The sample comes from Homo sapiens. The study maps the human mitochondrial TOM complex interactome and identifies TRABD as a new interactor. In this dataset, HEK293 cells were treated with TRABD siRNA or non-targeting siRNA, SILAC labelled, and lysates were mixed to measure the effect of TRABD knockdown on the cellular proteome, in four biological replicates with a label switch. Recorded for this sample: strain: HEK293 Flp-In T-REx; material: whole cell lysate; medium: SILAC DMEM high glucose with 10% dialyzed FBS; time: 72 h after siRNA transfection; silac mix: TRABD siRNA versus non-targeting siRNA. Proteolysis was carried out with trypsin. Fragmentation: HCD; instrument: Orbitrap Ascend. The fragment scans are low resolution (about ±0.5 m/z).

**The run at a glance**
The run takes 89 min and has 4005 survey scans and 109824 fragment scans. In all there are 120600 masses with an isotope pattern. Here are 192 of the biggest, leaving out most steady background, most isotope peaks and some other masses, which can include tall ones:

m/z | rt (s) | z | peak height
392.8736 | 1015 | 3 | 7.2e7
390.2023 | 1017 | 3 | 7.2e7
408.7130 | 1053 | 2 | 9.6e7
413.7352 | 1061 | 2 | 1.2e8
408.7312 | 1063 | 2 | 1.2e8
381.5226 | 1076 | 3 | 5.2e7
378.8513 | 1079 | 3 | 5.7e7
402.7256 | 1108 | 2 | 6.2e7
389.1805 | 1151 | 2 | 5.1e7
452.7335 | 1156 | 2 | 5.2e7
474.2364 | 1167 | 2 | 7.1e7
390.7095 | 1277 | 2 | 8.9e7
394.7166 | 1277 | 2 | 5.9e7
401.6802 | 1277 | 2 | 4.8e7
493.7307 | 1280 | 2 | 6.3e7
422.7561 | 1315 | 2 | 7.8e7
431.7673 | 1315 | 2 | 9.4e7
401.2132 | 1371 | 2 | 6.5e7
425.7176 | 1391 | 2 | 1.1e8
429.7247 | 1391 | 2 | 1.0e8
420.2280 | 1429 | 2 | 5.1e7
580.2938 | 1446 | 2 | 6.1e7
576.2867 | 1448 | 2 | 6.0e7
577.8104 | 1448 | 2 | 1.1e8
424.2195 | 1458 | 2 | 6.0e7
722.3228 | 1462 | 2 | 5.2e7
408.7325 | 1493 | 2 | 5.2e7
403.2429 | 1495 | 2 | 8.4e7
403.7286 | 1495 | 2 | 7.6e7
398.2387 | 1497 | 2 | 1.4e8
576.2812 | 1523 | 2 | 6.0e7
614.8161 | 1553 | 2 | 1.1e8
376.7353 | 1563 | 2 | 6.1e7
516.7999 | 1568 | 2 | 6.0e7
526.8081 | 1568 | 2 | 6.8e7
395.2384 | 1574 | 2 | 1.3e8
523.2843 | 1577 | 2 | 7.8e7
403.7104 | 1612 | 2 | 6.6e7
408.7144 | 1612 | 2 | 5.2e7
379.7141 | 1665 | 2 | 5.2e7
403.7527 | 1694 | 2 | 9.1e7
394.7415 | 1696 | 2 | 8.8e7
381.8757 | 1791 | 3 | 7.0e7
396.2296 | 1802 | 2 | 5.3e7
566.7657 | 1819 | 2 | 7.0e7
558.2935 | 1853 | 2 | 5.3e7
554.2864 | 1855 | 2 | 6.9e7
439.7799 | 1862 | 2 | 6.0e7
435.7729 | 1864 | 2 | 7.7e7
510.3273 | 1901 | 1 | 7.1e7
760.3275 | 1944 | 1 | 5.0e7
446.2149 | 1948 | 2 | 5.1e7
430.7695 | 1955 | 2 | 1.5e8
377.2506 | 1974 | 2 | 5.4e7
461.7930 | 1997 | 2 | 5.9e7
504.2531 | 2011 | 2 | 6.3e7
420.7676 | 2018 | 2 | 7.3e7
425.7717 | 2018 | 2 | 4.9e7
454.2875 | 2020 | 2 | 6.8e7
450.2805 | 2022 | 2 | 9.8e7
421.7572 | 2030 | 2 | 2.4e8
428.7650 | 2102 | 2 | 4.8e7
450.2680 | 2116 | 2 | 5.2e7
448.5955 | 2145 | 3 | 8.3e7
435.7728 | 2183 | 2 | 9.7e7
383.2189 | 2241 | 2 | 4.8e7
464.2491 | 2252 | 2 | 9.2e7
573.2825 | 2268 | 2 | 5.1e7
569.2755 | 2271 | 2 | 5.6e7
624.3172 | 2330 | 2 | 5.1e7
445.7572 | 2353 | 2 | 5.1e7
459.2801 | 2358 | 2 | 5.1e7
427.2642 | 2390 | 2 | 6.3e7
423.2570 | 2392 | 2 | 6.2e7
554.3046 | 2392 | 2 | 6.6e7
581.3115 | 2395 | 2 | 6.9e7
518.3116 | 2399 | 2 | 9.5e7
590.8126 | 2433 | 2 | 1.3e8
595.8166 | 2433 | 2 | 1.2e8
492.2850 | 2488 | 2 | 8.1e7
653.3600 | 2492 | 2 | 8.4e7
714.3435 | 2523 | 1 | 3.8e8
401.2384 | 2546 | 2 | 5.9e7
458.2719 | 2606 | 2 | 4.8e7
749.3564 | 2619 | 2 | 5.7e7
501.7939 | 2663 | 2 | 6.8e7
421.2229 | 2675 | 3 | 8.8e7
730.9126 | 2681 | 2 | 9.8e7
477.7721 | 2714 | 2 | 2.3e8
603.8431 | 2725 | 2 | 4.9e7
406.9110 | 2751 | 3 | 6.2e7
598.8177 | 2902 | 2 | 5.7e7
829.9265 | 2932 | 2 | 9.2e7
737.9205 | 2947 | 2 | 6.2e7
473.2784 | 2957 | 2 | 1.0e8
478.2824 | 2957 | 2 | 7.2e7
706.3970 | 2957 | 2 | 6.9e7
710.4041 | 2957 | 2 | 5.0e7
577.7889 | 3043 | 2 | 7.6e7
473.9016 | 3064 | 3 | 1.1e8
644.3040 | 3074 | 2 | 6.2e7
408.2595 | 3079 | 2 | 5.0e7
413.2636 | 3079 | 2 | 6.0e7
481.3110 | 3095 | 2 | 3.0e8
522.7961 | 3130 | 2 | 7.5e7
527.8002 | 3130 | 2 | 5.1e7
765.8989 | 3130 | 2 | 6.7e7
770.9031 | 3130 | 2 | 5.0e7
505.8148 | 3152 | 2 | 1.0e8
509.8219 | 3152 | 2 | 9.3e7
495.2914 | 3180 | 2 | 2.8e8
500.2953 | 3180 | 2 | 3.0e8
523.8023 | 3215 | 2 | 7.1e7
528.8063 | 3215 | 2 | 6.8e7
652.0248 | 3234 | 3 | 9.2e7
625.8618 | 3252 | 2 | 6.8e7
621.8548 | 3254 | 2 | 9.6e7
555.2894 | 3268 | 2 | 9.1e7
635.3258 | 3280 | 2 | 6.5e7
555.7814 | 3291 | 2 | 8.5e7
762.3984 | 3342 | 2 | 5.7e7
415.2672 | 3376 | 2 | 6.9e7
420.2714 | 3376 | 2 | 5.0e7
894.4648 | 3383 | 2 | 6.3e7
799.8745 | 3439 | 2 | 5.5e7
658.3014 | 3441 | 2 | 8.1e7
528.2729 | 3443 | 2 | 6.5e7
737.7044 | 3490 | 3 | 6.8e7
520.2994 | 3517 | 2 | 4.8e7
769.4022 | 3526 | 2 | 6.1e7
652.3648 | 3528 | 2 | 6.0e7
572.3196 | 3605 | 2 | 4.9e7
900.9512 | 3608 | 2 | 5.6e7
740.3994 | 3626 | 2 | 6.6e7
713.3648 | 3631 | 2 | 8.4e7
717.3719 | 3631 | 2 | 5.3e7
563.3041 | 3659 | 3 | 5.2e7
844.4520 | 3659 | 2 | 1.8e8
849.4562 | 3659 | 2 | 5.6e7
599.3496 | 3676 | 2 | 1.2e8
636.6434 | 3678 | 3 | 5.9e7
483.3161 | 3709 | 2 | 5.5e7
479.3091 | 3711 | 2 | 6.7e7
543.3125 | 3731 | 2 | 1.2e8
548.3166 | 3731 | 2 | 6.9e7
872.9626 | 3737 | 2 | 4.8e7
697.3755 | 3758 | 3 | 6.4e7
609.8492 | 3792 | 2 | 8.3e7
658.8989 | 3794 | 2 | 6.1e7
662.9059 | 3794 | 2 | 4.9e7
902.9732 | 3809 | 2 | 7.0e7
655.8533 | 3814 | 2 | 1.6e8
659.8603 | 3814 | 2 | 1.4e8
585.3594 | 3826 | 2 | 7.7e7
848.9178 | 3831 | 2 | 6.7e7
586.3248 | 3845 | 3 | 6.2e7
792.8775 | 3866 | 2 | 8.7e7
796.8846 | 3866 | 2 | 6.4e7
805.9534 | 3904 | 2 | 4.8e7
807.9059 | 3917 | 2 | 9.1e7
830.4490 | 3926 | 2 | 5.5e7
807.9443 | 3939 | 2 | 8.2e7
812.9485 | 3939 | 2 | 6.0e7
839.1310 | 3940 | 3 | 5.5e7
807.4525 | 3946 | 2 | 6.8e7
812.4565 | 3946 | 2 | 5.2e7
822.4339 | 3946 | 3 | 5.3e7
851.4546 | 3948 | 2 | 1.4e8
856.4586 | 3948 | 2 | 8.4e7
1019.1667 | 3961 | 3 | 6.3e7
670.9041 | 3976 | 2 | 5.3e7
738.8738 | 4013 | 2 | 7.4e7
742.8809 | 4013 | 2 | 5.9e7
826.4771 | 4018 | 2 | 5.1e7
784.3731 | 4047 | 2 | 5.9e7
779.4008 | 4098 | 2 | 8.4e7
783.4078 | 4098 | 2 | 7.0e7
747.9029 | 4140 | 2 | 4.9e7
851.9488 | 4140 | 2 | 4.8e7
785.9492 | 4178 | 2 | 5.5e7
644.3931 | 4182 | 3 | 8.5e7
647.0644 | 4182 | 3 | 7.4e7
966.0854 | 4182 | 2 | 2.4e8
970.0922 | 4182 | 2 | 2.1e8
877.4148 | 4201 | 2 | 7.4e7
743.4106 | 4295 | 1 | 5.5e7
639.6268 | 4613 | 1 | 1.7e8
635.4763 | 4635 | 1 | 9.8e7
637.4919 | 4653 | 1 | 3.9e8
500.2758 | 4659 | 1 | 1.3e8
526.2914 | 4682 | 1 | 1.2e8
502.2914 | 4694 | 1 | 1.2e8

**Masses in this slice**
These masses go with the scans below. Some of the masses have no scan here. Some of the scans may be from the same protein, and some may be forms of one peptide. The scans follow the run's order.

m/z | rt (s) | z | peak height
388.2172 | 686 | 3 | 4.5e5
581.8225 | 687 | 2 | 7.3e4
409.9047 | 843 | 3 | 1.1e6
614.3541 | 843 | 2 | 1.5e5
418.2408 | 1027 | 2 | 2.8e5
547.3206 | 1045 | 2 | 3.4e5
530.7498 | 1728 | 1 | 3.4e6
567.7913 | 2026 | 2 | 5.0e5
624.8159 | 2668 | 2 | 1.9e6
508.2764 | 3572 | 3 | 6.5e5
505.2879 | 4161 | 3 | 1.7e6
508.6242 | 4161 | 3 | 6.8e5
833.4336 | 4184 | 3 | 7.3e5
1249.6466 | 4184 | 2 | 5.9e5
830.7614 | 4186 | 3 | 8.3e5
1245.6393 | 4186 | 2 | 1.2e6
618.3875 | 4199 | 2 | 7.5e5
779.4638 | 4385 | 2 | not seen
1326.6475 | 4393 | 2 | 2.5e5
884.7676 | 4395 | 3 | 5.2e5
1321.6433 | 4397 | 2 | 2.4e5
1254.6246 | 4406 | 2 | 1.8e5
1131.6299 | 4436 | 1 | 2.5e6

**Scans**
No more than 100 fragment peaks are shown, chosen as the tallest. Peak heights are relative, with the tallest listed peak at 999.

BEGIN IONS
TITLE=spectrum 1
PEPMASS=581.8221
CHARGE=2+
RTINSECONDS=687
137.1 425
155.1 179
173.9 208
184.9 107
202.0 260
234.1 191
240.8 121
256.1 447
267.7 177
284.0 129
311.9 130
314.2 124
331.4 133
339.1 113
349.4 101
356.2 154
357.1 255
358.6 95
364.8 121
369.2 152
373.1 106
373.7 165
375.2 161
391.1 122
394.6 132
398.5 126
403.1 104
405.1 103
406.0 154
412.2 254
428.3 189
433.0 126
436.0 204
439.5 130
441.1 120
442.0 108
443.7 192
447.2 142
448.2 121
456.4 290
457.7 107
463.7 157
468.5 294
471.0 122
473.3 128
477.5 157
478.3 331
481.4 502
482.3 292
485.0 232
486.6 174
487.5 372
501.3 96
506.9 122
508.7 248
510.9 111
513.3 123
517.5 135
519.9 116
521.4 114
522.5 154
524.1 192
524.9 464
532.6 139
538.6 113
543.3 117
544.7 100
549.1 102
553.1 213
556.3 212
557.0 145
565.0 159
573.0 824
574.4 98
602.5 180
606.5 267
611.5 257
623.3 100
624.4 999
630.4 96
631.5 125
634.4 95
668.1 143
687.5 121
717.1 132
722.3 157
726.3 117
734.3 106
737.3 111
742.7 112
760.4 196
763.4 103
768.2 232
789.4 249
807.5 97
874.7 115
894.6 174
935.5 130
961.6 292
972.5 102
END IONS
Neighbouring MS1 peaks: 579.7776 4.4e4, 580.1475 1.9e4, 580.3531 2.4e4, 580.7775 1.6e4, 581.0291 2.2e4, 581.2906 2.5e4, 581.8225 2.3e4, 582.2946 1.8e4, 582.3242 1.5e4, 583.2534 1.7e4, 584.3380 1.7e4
Candidates, best first: {"NSSNK(+8.01)PAVTTK(+8.01)": 0.99}
From: Nucleolar and coiled-body phosphoprotein 1 (NOLC1, Q14978)
Explained peaks: y6 624.4 | precursor-H2O 2+ 573.0 | y9 2+ 481.4 | y10 2+ 524.9 | y2 256.1 | y1-H2O 137.1 | y9 961.6 | y4 456.4 | b2 202.0 | y3 357.1 | b8-NH3 789.4 | y7 760.4 | y1 155.1 | a4 375.2 | y8 874.7 | b4 403.1

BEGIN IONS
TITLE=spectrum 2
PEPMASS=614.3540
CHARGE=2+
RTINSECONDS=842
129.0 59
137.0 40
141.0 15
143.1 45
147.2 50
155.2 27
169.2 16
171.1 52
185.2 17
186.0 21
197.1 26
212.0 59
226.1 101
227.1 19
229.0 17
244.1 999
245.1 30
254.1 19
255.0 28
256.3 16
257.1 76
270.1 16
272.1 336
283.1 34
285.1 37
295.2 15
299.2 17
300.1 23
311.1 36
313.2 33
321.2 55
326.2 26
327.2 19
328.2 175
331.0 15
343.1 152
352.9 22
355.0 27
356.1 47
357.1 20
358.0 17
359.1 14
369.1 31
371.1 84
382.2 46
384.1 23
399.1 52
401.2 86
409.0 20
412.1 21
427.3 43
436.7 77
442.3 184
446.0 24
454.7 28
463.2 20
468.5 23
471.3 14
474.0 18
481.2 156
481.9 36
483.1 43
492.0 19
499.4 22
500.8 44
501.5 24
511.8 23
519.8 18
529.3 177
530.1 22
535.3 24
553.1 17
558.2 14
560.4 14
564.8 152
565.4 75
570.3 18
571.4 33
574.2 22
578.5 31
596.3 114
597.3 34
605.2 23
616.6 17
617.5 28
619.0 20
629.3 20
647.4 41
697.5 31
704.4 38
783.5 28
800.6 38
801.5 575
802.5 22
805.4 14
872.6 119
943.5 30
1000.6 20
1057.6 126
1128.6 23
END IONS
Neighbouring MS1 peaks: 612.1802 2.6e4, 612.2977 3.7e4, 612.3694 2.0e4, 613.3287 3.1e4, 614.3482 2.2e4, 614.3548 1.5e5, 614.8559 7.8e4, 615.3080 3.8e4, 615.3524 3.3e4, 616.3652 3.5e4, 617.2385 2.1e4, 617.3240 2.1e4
Candidates, best first: {"VAGGAAPSK(+8.01)PASAK(+8.01)": 0.99}
From: Nucleolar and coiled-body phosphoprotein 1 (NOLC1, Q14978)
Explained peaks: y8 801.5 | y12 2+ 529.3 | a5 328.2 | y5 481.2 | y13 2+ 564.8 | y12 1057.6 | y9 872.6 | y2 226.1 | y8 2+ 401.2 | y9 2+ 436.7 | a4 257.1 | b2 171.1 | a6 399.1 | b5 356.1 | a2 143.1 | y11 2+ 500.8 | b6 427.3 | y1-H2O 137.0 | y7 704.4 | b4 285.1 | y3 313.2 | y10 943.5 | y6 617.5 | y1 155.2 | y13 1128.6 | y4 384.1 | y8 isotope 802.5

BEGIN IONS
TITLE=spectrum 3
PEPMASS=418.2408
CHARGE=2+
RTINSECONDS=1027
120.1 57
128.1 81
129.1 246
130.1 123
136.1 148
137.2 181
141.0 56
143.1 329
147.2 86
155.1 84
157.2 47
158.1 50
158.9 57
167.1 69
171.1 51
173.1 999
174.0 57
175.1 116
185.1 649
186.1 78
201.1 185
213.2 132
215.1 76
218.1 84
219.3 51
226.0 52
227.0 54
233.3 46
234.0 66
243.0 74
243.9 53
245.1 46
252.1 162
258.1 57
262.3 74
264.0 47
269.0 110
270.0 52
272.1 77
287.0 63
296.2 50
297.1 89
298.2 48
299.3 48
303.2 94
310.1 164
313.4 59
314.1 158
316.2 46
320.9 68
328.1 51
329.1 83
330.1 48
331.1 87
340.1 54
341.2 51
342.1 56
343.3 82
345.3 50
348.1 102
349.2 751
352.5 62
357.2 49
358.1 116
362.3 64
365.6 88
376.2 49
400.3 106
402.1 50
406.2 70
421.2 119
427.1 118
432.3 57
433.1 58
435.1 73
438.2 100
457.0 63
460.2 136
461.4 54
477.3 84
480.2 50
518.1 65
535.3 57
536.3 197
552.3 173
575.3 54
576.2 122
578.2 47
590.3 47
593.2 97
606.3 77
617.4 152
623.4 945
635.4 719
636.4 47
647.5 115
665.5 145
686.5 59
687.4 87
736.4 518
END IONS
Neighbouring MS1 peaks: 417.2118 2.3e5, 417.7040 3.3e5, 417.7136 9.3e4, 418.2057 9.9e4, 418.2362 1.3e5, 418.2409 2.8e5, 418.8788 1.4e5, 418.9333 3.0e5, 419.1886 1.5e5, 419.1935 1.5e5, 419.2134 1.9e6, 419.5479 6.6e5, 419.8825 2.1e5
Candidates, best first: {"SLGTQPPK(+8.01)": 0.99}
From: Nucleolar and coiled-body phosphoprotein 1 (NOLC1, Q14978)
Explained peaks: a2 173.1 | y3 349.2 | y6 635.4 | b2 201.1 | y1-H2O 137.2 | y2 252.1 | y4-NH3 460.2 | y3-H2O or a4 331.1 | y4 477.3 | y1 155.1 | b3 258.1 | y4-NH3 isotope 461.4 | y5 578.2 | y6 isotope 636.4

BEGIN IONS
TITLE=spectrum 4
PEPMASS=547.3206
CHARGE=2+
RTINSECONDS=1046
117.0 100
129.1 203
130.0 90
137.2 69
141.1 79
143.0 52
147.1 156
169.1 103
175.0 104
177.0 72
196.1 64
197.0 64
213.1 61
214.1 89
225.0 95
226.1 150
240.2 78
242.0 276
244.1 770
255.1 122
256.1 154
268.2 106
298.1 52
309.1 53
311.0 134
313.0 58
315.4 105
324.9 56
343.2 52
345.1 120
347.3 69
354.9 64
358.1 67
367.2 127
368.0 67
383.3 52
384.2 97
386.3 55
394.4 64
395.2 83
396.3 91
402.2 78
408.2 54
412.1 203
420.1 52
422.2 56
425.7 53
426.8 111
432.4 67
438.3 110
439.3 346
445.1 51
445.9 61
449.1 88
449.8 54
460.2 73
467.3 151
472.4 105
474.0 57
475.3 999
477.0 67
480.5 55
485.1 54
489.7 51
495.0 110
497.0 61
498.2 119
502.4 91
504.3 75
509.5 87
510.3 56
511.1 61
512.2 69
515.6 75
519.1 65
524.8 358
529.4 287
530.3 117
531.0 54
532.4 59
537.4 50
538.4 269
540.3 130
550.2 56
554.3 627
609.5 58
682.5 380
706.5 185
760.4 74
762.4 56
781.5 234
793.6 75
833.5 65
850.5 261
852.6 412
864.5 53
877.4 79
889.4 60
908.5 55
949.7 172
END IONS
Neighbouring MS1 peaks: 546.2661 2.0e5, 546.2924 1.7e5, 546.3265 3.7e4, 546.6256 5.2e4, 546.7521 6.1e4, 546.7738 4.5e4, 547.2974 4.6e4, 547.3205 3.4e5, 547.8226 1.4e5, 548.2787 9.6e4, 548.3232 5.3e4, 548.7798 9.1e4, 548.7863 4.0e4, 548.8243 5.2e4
Candidates, best first: {"(+57.02)-SPAVKPAAAPK": 0.70, "something else": 0.30}
From: Nucleolar and coiled-body phosphoprotein 1 (NOLC1, Q14978), if the peptide is right
Explained peaks: y10 2+ 475.3 | y2 244.1 | y6 554.3 | y9 852.6 | y7 682.5 | b2 242.0 | precursor-H2O 2+ 538.4 | b9 850.5 | y8 781.5 | y1-H2O 129.1 | b4 412.1 | y10 949.7 | y1 147.1 | y2-H2O 226.1 | b5 540.3 | y9 2+ 426.8 | y3 315.4 | a1 117.0 | a4 384.2 | a2 214.1 | b9-NH3 833.5 | b4-H2O 394.4 | b3 313.0 | b8-NH3 762.4 | y4 386.3 | y6-NH3 537.4

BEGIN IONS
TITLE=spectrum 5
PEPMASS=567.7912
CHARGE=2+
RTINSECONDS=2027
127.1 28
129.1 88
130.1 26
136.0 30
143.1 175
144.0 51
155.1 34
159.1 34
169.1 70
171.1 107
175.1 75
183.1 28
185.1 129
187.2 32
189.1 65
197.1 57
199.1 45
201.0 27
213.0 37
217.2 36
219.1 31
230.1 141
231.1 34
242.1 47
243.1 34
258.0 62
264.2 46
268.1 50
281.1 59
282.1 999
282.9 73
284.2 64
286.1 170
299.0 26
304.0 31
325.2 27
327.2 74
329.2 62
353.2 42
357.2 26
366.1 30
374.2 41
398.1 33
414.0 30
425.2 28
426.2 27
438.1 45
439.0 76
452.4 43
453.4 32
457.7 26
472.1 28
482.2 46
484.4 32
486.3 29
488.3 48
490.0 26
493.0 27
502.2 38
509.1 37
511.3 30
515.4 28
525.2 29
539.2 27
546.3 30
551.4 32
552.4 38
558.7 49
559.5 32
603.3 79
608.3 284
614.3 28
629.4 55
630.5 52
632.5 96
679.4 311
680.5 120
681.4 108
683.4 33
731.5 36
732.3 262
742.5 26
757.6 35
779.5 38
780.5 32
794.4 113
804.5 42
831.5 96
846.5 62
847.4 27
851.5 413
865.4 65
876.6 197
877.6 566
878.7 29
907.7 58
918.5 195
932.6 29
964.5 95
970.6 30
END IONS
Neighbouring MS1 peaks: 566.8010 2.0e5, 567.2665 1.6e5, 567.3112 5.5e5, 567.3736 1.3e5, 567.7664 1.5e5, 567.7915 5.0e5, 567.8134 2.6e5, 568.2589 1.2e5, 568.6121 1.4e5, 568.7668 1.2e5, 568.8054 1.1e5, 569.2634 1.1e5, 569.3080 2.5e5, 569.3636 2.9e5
Candidates, best first: {"GLLGDAPNDPR(+10.01)": 0.99}
From: Cleavage stimulation factor subunit 2 (CSTF2, P33240) (or a close relative)
Explained peaks: y2 282.1 | y8 851.5 | y6 679.4 | y5 608.3 | a2 143.1 | y1 185.1 | y6 isotope 680.5 | y7 794.4 | b2 171.1 | y9 964.5 | y4 511.3 | b10-H2O 932.6

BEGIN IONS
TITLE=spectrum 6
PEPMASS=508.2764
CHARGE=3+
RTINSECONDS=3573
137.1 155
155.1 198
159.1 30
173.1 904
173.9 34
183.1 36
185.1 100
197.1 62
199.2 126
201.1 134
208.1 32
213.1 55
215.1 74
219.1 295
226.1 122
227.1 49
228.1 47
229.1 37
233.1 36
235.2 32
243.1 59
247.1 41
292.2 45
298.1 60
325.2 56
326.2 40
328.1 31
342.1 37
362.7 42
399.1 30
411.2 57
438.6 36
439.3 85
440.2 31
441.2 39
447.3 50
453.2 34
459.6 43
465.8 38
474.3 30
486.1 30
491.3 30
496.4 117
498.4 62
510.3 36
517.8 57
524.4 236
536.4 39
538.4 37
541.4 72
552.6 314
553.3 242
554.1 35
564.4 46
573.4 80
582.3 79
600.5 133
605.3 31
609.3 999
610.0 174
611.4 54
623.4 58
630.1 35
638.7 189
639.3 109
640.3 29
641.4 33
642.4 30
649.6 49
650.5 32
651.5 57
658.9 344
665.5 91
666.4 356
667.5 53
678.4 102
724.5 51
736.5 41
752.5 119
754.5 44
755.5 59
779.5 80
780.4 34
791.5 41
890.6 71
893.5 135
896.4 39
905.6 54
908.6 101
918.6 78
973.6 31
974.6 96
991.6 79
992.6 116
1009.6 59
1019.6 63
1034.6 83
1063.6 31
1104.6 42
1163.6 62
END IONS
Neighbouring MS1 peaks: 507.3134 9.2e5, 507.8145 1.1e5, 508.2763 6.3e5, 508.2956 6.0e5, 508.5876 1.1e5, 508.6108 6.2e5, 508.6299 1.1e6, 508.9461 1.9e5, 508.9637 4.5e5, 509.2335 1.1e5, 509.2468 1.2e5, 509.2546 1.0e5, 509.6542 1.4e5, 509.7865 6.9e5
Candidates, best first: {"FVIEENLHC(+57.02)IIK(+8.01)": 0.99}
From: Nuclear cap-binding protein subunit 1 (NCBP1, Q09161)
Explained peaks: a2 219.1 | y4-NH3 524.4 | y1 155.1 | y10 2+ 638.7 | y1-H2O 137.1 | y5 678.4 | y8 1034.6 | y9-H2O 2+ 573.4 | y9 2+ 582.3 | y4 541.4 | y9 1163.6 | y8 2+ 517.8 | y7 905.6 | b2 247.1 | y6 791.5

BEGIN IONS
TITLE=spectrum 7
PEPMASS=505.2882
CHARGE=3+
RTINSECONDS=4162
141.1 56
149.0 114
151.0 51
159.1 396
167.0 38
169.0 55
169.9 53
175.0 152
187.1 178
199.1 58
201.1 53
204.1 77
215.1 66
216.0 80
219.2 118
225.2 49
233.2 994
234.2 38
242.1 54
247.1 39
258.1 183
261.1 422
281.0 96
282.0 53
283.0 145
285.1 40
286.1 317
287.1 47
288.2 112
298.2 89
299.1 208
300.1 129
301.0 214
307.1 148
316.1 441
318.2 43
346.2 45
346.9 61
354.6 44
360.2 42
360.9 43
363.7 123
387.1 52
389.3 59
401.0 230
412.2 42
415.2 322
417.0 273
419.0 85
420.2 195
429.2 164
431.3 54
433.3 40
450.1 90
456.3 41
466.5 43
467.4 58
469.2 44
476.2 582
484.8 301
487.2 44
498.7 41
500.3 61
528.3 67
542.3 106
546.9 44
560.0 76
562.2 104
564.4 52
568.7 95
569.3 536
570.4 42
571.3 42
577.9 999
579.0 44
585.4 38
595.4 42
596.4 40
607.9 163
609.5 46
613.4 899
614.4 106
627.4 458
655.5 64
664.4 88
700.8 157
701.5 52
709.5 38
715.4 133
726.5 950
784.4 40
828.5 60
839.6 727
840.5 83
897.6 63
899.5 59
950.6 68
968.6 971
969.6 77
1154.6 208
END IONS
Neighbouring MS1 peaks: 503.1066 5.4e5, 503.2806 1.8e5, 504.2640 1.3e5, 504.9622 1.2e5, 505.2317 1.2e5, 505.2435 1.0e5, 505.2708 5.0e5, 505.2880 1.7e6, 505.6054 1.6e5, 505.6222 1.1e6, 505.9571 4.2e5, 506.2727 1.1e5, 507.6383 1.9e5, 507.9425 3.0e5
Candidates, best first: {"LFVWEILHSTIR": 0.99}
From: Nuclear cap-binding protein subunit 1 (NCBP1, Q09161)
Explained peaks: y9 2+ 577.9 | a2 233.2 | y8 968.6 | y6 726.5 | y5 613.4 | y7 839.6 | y4 476.2 | y10 2+ 627.4 | b2 261.1 | immonium W 159.1 | y8 2+ 484.8 | y9 1154.6 | y7 2+ 420.2 | y11 2+ 700.8 | y1 175.0 | y5 2+ 307.1 | y6 2+ 363.7 | y2 288.2 | y5 isotope 614.4 | y10 3+ 419.0 | y7 isotope 840.5 | y8 isotope 969.6 | y8-H2O 950.6 | b4-H2O 528.3 | y3 389.3 | y5-H2O 595.4 | b3 360.2

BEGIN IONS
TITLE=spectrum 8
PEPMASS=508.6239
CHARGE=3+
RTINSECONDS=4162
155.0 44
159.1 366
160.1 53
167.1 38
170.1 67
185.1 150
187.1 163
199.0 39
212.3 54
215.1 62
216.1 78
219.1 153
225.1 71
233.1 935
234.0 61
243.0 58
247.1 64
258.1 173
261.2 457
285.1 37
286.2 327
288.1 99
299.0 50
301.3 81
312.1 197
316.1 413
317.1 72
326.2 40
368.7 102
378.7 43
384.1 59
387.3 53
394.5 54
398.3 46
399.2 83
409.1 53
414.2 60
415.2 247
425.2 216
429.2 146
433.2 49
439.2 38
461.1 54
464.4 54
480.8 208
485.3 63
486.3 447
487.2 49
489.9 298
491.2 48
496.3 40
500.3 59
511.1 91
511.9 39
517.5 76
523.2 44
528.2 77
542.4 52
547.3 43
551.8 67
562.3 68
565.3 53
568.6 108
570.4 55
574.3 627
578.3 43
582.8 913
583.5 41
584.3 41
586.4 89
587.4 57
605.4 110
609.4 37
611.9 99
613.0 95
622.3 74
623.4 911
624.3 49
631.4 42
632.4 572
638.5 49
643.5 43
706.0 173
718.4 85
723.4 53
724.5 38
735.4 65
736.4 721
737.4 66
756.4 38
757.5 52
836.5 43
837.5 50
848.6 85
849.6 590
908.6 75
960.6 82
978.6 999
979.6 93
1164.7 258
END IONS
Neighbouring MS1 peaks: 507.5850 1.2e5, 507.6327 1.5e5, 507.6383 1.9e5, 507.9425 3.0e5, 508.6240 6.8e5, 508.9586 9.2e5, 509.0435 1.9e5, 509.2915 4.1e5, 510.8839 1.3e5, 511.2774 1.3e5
Against scan 7, the neutral mass is about 10.01 Da heavier. Shared peaks include scan 7's b2. Moved by the same mass: that scan's y1 to 185.1, y3 to 399.2, y4 to 486.3, y5 to 623.4, y6 to 736.4.
Candidates, best first: {"LFVWEILHSTIR(+10.01)": 0.99}
From: Nuclear cap-binding protein subunit 1 (NCBP1, Q09161)
Explained peaks: y8 978.6 | a2 233.1 | y9 2+ 582.8 | y5 623.4 | y6 736.4 | y7 849.6 | y10 2+ 632.4 | b2 261.2 | y4 486.3 | immonium W 159.1 | y8 2+ 489.9 | y9 1164.7 | y7 2+ 425.2 | y8-H2O 2+ 480.8 | y11 2+ 706.0 | y1 185.1 | y6 2+ 368.7 | y8 isotope 979.6 | b8-H2O 2+ 511.1 | y6-H2O 718.4 | y3 399.2 | y8-H2O 960.6 | y6 isotope 737.4 | y4 isotope 487.2 | y5 isotope 624.3 | y1-H2O 167.1

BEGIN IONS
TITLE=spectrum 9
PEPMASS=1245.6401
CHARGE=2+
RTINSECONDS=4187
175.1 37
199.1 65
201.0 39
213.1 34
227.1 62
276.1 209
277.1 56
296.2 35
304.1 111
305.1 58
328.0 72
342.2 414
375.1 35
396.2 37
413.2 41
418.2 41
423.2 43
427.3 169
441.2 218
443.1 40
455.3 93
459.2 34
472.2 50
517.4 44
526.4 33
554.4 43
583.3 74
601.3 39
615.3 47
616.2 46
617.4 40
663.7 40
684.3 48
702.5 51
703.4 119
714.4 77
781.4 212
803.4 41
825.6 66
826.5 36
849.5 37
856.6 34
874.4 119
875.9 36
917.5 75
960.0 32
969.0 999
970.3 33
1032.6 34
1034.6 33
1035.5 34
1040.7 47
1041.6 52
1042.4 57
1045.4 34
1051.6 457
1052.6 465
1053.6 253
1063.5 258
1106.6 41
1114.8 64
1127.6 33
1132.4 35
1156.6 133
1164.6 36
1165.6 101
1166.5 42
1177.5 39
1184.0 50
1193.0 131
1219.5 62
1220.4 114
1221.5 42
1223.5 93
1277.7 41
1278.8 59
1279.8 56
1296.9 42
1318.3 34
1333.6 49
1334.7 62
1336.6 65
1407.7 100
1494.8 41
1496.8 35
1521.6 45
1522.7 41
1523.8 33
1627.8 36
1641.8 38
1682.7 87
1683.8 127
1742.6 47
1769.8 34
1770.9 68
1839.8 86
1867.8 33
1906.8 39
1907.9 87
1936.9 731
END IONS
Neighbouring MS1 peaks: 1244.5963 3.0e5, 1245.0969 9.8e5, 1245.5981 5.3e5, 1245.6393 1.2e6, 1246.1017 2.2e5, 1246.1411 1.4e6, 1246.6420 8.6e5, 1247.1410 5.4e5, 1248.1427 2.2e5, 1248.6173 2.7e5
Candidates, best first: {"ILDIVPPTFSALC(+57.02)PANPTC(+57.02)IYK": 0.99}
From: Nuclear cap-binding protein subunit 1 (NCBP1, Q09161)
Explained peaks: y17 2+ 969.0 | y17 1936.9 | b3 342.2 | y9 1063.5 | y6 781.4 | a4 427.3 | y12 1407.7 | y10 1223.5 | b4 455.3 | b18 1907.9 | y16 1839.8 | y4 583.3 | y11 1336.6 | b2 227.1 | y5 684.3 | b5 554.4 | y3 423.2 | y13 1494.8 | y14 1641.8 | b8 849.5 | a14 1496.8 | a5 526.4

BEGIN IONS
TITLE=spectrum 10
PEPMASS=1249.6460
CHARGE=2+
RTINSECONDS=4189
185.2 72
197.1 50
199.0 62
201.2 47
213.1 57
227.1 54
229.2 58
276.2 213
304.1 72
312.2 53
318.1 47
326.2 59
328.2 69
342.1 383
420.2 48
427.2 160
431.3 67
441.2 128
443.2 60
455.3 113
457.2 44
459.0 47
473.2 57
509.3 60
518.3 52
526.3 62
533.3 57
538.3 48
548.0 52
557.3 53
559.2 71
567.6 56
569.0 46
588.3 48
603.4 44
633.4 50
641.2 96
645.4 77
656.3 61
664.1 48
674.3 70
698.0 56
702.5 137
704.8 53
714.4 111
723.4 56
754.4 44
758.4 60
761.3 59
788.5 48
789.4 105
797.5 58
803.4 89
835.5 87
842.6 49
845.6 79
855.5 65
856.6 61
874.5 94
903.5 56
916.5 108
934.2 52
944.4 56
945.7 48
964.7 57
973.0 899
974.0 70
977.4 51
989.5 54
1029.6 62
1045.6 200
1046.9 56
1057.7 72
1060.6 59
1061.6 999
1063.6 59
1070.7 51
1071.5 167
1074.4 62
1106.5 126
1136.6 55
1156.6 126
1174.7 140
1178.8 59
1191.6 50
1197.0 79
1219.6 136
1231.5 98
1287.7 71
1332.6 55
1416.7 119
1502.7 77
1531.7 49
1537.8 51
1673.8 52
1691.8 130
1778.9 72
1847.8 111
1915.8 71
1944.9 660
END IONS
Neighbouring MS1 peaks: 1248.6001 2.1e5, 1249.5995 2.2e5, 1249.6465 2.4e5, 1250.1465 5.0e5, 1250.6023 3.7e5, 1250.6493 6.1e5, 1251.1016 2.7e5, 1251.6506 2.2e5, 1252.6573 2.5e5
Relative to scan 9, this peptide measures about 8.01 Da heavier. The peaks in common include scan 9's b2, b3 and b4. Moved by the same mass: scan 9's y3 to 431.3, y6 to 789.4, y9 to 1071.5, y10 to 1231.5, y13 to 1502.7.
Candidates, best first: {"ILDIVPPTFSALC(+57.02)PANPTC(+57.02)IYK(+8.01)": 0.99}
From: Nuclear cap-binding protein subunit 1 (NCBP1, Q09161)
Explained peaks: y17 2+ 973.0 | y17 1944.9 | b3 342.1 | y9 1071.5 | a4 427.2 | b16-H2O 1691.8 | b4 455.3 | y16 1847.8 | y6 789.4 | y10 1231.5 | y13 1502.7 | y5-H2O 674.3 | y3 431.3 | a5 526.3 | a2 199.0 | y7 903.5 | b2 227.1 | b6-H2O 633.4 | y2 318.1

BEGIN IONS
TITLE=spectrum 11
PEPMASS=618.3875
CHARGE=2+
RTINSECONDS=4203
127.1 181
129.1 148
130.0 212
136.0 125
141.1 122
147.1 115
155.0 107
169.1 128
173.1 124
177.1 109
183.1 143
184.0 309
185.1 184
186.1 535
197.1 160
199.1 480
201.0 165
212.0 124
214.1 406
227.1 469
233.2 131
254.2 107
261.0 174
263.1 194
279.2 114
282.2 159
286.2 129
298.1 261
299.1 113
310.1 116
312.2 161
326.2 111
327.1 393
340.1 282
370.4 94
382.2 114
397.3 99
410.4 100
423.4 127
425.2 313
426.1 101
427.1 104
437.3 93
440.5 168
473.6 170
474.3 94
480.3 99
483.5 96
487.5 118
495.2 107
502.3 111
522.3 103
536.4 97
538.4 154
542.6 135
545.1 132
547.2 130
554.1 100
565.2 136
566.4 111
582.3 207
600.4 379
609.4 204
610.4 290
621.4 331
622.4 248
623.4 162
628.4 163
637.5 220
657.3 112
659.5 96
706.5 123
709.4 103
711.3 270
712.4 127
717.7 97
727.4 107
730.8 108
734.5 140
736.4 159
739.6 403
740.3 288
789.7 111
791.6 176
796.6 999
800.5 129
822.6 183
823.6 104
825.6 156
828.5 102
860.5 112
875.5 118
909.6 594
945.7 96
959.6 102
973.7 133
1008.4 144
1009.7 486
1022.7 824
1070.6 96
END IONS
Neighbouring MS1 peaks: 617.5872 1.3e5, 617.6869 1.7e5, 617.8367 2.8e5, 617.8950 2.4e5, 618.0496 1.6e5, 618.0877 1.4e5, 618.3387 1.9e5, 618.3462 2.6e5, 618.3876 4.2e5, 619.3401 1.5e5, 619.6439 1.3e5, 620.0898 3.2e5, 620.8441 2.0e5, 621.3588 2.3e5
Candidates, best first: {"NVLISVLQAIR(+10.01)": 0.99}
From: Cytoplasmic FMR1-interacting protein 2 (CYFIP2, Q96F07)
Explained peaks: y7 796.6 | y9 1022.7 | y8 909.6 | a2 186.1 | b2 214.1 | b7 739.6 | b3 327.1 | y5 610.4 | y2 298.1 | b4 440.5 | b2-NH3 197.1 | b3-NH3 310.1 | y6 709.4

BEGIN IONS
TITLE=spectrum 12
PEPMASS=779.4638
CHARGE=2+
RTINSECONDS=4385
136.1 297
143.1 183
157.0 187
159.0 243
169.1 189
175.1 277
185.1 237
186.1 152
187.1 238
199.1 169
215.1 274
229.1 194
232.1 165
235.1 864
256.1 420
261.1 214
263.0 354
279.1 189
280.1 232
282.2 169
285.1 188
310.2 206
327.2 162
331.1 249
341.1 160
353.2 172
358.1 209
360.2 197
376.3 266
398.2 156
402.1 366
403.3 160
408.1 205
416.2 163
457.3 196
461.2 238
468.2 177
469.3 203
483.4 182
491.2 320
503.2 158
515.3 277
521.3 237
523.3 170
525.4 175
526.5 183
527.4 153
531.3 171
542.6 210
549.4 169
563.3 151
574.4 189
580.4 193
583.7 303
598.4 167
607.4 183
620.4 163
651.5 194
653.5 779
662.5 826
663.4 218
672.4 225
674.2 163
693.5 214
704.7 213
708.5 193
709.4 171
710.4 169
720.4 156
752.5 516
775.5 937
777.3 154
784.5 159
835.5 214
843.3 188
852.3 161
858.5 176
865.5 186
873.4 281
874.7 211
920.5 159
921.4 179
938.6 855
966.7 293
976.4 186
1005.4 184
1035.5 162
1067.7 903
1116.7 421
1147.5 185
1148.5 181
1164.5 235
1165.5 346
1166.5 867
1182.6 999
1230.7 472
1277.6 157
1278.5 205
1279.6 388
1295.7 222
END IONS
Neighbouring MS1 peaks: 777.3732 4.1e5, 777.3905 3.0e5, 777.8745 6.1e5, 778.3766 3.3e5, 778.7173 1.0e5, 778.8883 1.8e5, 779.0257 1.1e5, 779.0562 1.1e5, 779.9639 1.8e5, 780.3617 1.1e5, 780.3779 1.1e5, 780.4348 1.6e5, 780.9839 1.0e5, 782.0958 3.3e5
Candidates, best first: {"LTIYTTLVGLLNAR(+10.01)": 0.99}
From: Nuclear cap-binding protein subunit 1 (NCBP1, Q09161)
Explained peaks: y10 1067.7 | y6 653.5 | y7 752.5 | y11 1230.7 | y2 256.1 | b4 491.2 | immonium Y 136.1 | y9 966.7 | b2 215.1 | a2 187.1 | y1 185.1 | y12 2+ 672.4 | b6 693.5 | b3-H2O 310.2 | y8 865.5 | y4 483.4 | y3-NH3 353.2

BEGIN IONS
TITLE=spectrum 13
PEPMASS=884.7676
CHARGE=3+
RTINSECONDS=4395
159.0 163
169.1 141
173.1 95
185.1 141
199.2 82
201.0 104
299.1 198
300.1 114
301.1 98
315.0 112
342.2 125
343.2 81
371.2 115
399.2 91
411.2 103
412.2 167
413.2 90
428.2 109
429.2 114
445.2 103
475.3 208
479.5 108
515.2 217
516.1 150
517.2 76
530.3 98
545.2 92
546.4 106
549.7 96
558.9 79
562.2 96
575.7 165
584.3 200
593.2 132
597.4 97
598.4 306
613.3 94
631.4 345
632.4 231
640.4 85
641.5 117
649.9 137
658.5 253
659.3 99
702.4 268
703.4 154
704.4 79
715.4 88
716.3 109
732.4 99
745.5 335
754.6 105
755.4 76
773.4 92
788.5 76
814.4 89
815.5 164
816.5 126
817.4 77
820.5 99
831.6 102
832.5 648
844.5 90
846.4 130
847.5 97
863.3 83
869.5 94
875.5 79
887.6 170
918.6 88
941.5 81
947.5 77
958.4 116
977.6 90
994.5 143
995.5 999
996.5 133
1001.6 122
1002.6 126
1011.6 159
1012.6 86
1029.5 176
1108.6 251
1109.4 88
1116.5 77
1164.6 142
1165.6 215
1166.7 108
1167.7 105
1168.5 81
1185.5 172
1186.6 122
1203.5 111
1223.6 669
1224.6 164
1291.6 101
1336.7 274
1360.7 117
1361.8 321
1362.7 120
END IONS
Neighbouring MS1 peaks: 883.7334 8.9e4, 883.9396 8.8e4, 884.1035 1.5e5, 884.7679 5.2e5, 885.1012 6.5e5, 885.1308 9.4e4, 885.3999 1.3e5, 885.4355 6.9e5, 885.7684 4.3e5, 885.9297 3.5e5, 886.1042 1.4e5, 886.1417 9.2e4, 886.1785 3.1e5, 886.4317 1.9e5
Candidates, best first: {"ATGATQQDANASSLLDIYSFWLNR(+10.01)": 0.98}
From: a variant or close relative of Nucleolar and coiled-body phosphoprotein 1 (NOLC1, Q14978)
Explained peaks: y7 995.5 | y9 1223.6 | y6 832.5 | y5 745.5 | y4 598.4 | y10 1336.7 | y8 1108.6 | y2 299.1 | b11 1029.5 | b13-H2O 1185.5 | y3 412.2 | y9 isotope 1224.6 | immonium W 159.0 | y1 185.1 | y7 isotope 996.5 | b13-H2O isotope 1186.6 | b10 958.4 | b13 1203.5 | b17-H2O 2+ 820.5 | b6 530.3 | b2 173.1 | b8 773.4 | b15 2+ 715.4 | y8 isotope 1109.4 | b12 2+ 558.9 | b12 1116.5

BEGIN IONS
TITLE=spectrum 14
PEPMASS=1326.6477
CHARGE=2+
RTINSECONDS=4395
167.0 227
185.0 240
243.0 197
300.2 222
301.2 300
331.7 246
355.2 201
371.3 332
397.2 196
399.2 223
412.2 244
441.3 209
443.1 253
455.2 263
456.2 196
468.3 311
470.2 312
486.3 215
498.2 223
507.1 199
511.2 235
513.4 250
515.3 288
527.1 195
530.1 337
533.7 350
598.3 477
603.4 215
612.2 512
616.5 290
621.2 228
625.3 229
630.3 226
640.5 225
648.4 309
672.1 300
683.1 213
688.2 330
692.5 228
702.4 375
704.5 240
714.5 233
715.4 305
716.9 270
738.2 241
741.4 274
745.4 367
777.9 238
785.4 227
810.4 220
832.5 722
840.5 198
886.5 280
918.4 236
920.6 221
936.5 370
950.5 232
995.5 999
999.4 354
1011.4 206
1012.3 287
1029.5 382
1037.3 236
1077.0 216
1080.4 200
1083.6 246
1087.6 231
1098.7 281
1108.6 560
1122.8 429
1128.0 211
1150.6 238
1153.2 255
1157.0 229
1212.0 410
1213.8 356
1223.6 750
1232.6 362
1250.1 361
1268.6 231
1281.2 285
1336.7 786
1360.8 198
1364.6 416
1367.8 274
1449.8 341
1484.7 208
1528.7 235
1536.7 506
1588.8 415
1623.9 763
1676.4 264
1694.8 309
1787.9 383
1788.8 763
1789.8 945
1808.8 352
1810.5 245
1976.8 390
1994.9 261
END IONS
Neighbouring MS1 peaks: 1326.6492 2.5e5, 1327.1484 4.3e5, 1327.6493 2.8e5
Same neutral mass as scan 13, in a different charge state and at about the same time. Shared peaks include that scan's y3, y4, y5, y6, y7, y8, y9 and y10.
Candidates, best first: {"ATGATQQDANASSLLDIYSFWLNR(+10.01)": 0.99}
From: a variant or close relative of Nucleolar and coiled-body phosphoprotein 1 (NOLC1, Q14978)
Explained peaks: y7 995.5 | y10 1336.7 | y13 1623.9 | y9 1223.6 | y6 832.5 | y8 1108.6 | y12 1536.7 | y4 598.3 | y21 2+ 1212.0 | b11 1029.5 | y5 745.4 | y15 1808.8 | y11 1449.8 | b6 530.1 | y14 1694.8 | b4 301.2 | b11-NH3 1012.3 | y17 1994.9 | b6-NH3 513.4 | y3 412.2 | y1 185.0 | y1-H2O 167.0 | a7 630.3 | b11-H2O 1011.4

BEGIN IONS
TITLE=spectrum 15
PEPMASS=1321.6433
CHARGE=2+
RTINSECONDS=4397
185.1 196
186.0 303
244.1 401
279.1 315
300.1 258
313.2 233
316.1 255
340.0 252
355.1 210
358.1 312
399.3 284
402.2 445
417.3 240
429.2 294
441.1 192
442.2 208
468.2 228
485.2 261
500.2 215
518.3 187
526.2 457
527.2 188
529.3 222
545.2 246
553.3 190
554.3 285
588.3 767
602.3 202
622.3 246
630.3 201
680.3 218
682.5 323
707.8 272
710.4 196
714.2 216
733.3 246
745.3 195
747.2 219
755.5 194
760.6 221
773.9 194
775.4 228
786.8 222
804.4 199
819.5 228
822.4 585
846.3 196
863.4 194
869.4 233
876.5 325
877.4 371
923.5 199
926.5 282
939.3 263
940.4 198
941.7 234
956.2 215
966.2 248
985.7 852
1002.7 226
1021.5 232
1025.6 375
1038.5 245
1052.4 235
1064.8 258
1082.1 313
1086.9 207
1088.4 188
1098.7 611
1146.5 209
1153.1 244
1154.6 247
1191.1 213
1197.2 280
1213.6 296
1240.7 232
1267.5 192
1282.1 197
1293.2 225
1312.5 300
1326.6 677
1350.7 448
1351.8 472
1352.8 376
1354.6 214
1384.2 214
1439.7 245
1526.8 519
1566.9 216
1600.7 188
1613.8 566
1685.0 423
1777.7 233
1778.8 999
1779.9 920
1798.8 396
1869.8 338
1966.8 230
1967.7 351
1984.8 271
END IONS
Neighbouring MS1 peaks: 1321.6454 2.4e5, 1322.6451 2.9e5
Against scan 14, the neutral mass is about 10.01 Da lighter. Moved by the same mass: that scan's y4 to 588.3, y6 to 822.4, y8 to 1098.7, y9 to 1213.6, y10 to 1326.6.
Candidates, best first: {"ATGATQQDANASSLLDIYSFWLNR": 0.99}
From: a variant or close relative of Nucleolar and coiled-body phosphoprotein 1 (NOLC1, Q14978)
Explained peaks: y4 588.3 | y10 1326.6 | y8 1098.7 | y6 822.4 | y13 1613.8 | y12 1526.8 | y3 or b5 402.2 | y14 1685.0 | y15 1798.8 | y16 1869.8 | precursor-H2O 2+ 1312.5 | y9 1213.6 | y17 1984.8 | y11 1439.7 | a7 630.3 | y6-H2O 804.4 | a8 745.3

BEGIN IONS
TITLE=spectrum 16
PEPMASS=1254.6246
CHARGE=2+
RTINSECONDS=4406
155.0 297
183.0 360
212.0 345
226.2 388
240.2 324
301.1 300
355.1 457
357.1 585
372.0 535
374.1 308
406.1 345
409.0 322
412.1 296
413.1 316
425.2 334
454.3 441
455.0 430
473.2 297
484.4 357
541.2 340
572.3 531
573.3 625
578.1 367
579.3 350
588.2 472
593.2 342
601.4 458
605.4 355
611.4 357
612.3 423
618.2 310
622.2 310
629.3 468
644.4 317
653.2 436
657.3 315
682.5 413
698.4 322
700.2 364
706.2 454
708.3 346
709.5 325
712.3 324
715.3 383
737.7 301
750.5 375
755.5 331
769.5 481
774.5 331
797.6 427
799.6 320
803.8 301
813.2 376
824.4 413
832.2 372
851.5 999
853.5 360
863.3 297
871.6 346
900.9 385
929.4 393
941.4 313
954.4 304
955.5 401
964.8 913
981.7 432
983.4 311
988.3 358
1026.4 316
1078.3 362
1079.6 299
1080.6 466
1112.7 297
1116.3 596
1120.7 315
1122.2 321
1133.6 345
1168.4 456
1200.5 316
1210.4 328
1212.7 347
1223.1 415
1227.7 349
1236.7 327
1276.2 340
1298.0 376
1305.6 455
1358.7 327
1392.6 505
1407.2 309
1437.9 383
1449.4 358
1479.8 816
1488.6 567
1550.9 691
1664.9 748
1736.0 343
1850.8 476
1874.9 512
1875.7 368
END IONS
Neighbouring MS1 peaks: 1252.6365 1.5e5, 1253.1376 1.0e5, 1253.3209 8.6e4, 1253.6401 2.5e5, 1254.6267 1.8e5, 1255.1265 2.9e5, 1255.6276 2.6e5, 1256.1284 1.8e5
Candidates, best first: {"ATGATQQDANASSLLDIYSFWLK(+8.01)": 0.99}
From: Nucleolar and coiled-body phosphoprotein 1 (NOLC1, Q14978)
Explained peaks: y6 851.5 | y12 1479.8 | y14 1664.9 | y13 1550.9 | y16 1850.8 | y4 601.4 | y10 1305.6 | y3 454.3 | y15 1736.0 | b10-NH3 941.4 | b4 301.1 | y8 1079.6 | b2-H2O or y1 155.0

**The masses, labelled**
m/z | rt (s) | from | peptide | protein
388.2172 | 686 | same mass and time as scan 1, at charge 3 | NSSNK(+8.01)PAVTTK(+8.01) | NOLC1
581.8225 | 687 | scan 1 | NSSNK(+8.01)PAVTTK(+8.01) | NOLC1
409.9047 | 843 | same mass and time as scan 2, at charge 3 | VAGGAAPSK(+8.01)PASAK(+8.01) | NOLC1
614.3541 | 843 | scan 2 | VAGGAAPSK(+8.01)PASAK(+8.01) | NOLC1
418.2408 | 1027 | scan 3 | SLGTQPPK(+8.01) | NOLC1
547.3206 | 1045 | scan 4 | (+57.02)-SPAVKPAAAPK (uncertain) | NOLC1, if the peptide is right
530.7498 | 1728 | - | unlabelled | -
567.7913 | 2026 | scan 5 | GLLGDAPNDPR(+10.01) | CSTF2 (or a close relative)
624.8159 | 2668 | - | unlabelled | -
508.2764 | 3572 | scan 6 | FVIEENLHC(+57.02)IIK(+8.01) | NCBP1
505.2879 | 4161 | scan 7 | LFVWEILHSTIR | NCBP1
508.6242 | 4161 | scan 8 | LFVWEILHSTIR(+10.01) | NCBP1
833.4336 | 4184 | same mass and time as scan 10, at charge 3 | ILDIVPPTFSALC(+57.02)PANPTC(+57.02)IYK(+8.01) | NCBP1
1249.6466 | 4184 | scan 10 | ILDIVPPTFSALC(+57.02)PANPTC(+57.02)IYK(+8.01) | NCBP1
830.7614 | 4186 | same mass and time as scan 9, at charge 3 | ILDIVPPTFSALC(+57.02)PANPTC(+57.02)IYK | NCBP1
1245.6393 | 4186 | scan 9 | ILDIVPPTFSALC(+57.02)PANPTC(+57.02)IYK | NCBP1
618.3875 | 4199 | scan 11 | NVLISVLQAIR(+10.01) | CYFIP2
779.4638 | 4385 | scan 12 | LTIYTTLVGLLNAR(+10.01) | NCBP1
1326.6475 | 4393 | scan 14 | ATGATQQDANASSLLDIYSFWLNR(+10.01) | a variant or close relative of NOLC1
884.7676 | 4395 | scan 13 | ATGATQQDANASSLLDIYSFWLNR(+10.01) | a variant or close relative of NOLC1
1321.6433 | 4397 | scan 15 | ATGATQQDANASSLLDIYSFWLNR | a variant or close relative of NOLC1
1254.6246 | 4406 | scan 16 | ATGATQQDANASSLLDIYSFWLK(+8.01) | NOLC1
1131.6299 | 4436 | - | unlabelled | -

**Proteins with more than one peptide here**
- Scans 1, 2, 3, 13, 14, 15 and 16: 5 peptides of Nucleolar and coiled-body phosphoprotein 1 (NOLC1, Q14978) or of its close relatives. Scan 4 may belong here too.
- Scans 6, 7, 8, 9, 10 and 12: 4 peptides of Nuclear cap-binding protein subunit 1 (NCBP1, Q09161). These scans cover residues 83-96, 312-323, 465-486 and 635-646 of its 790 residues.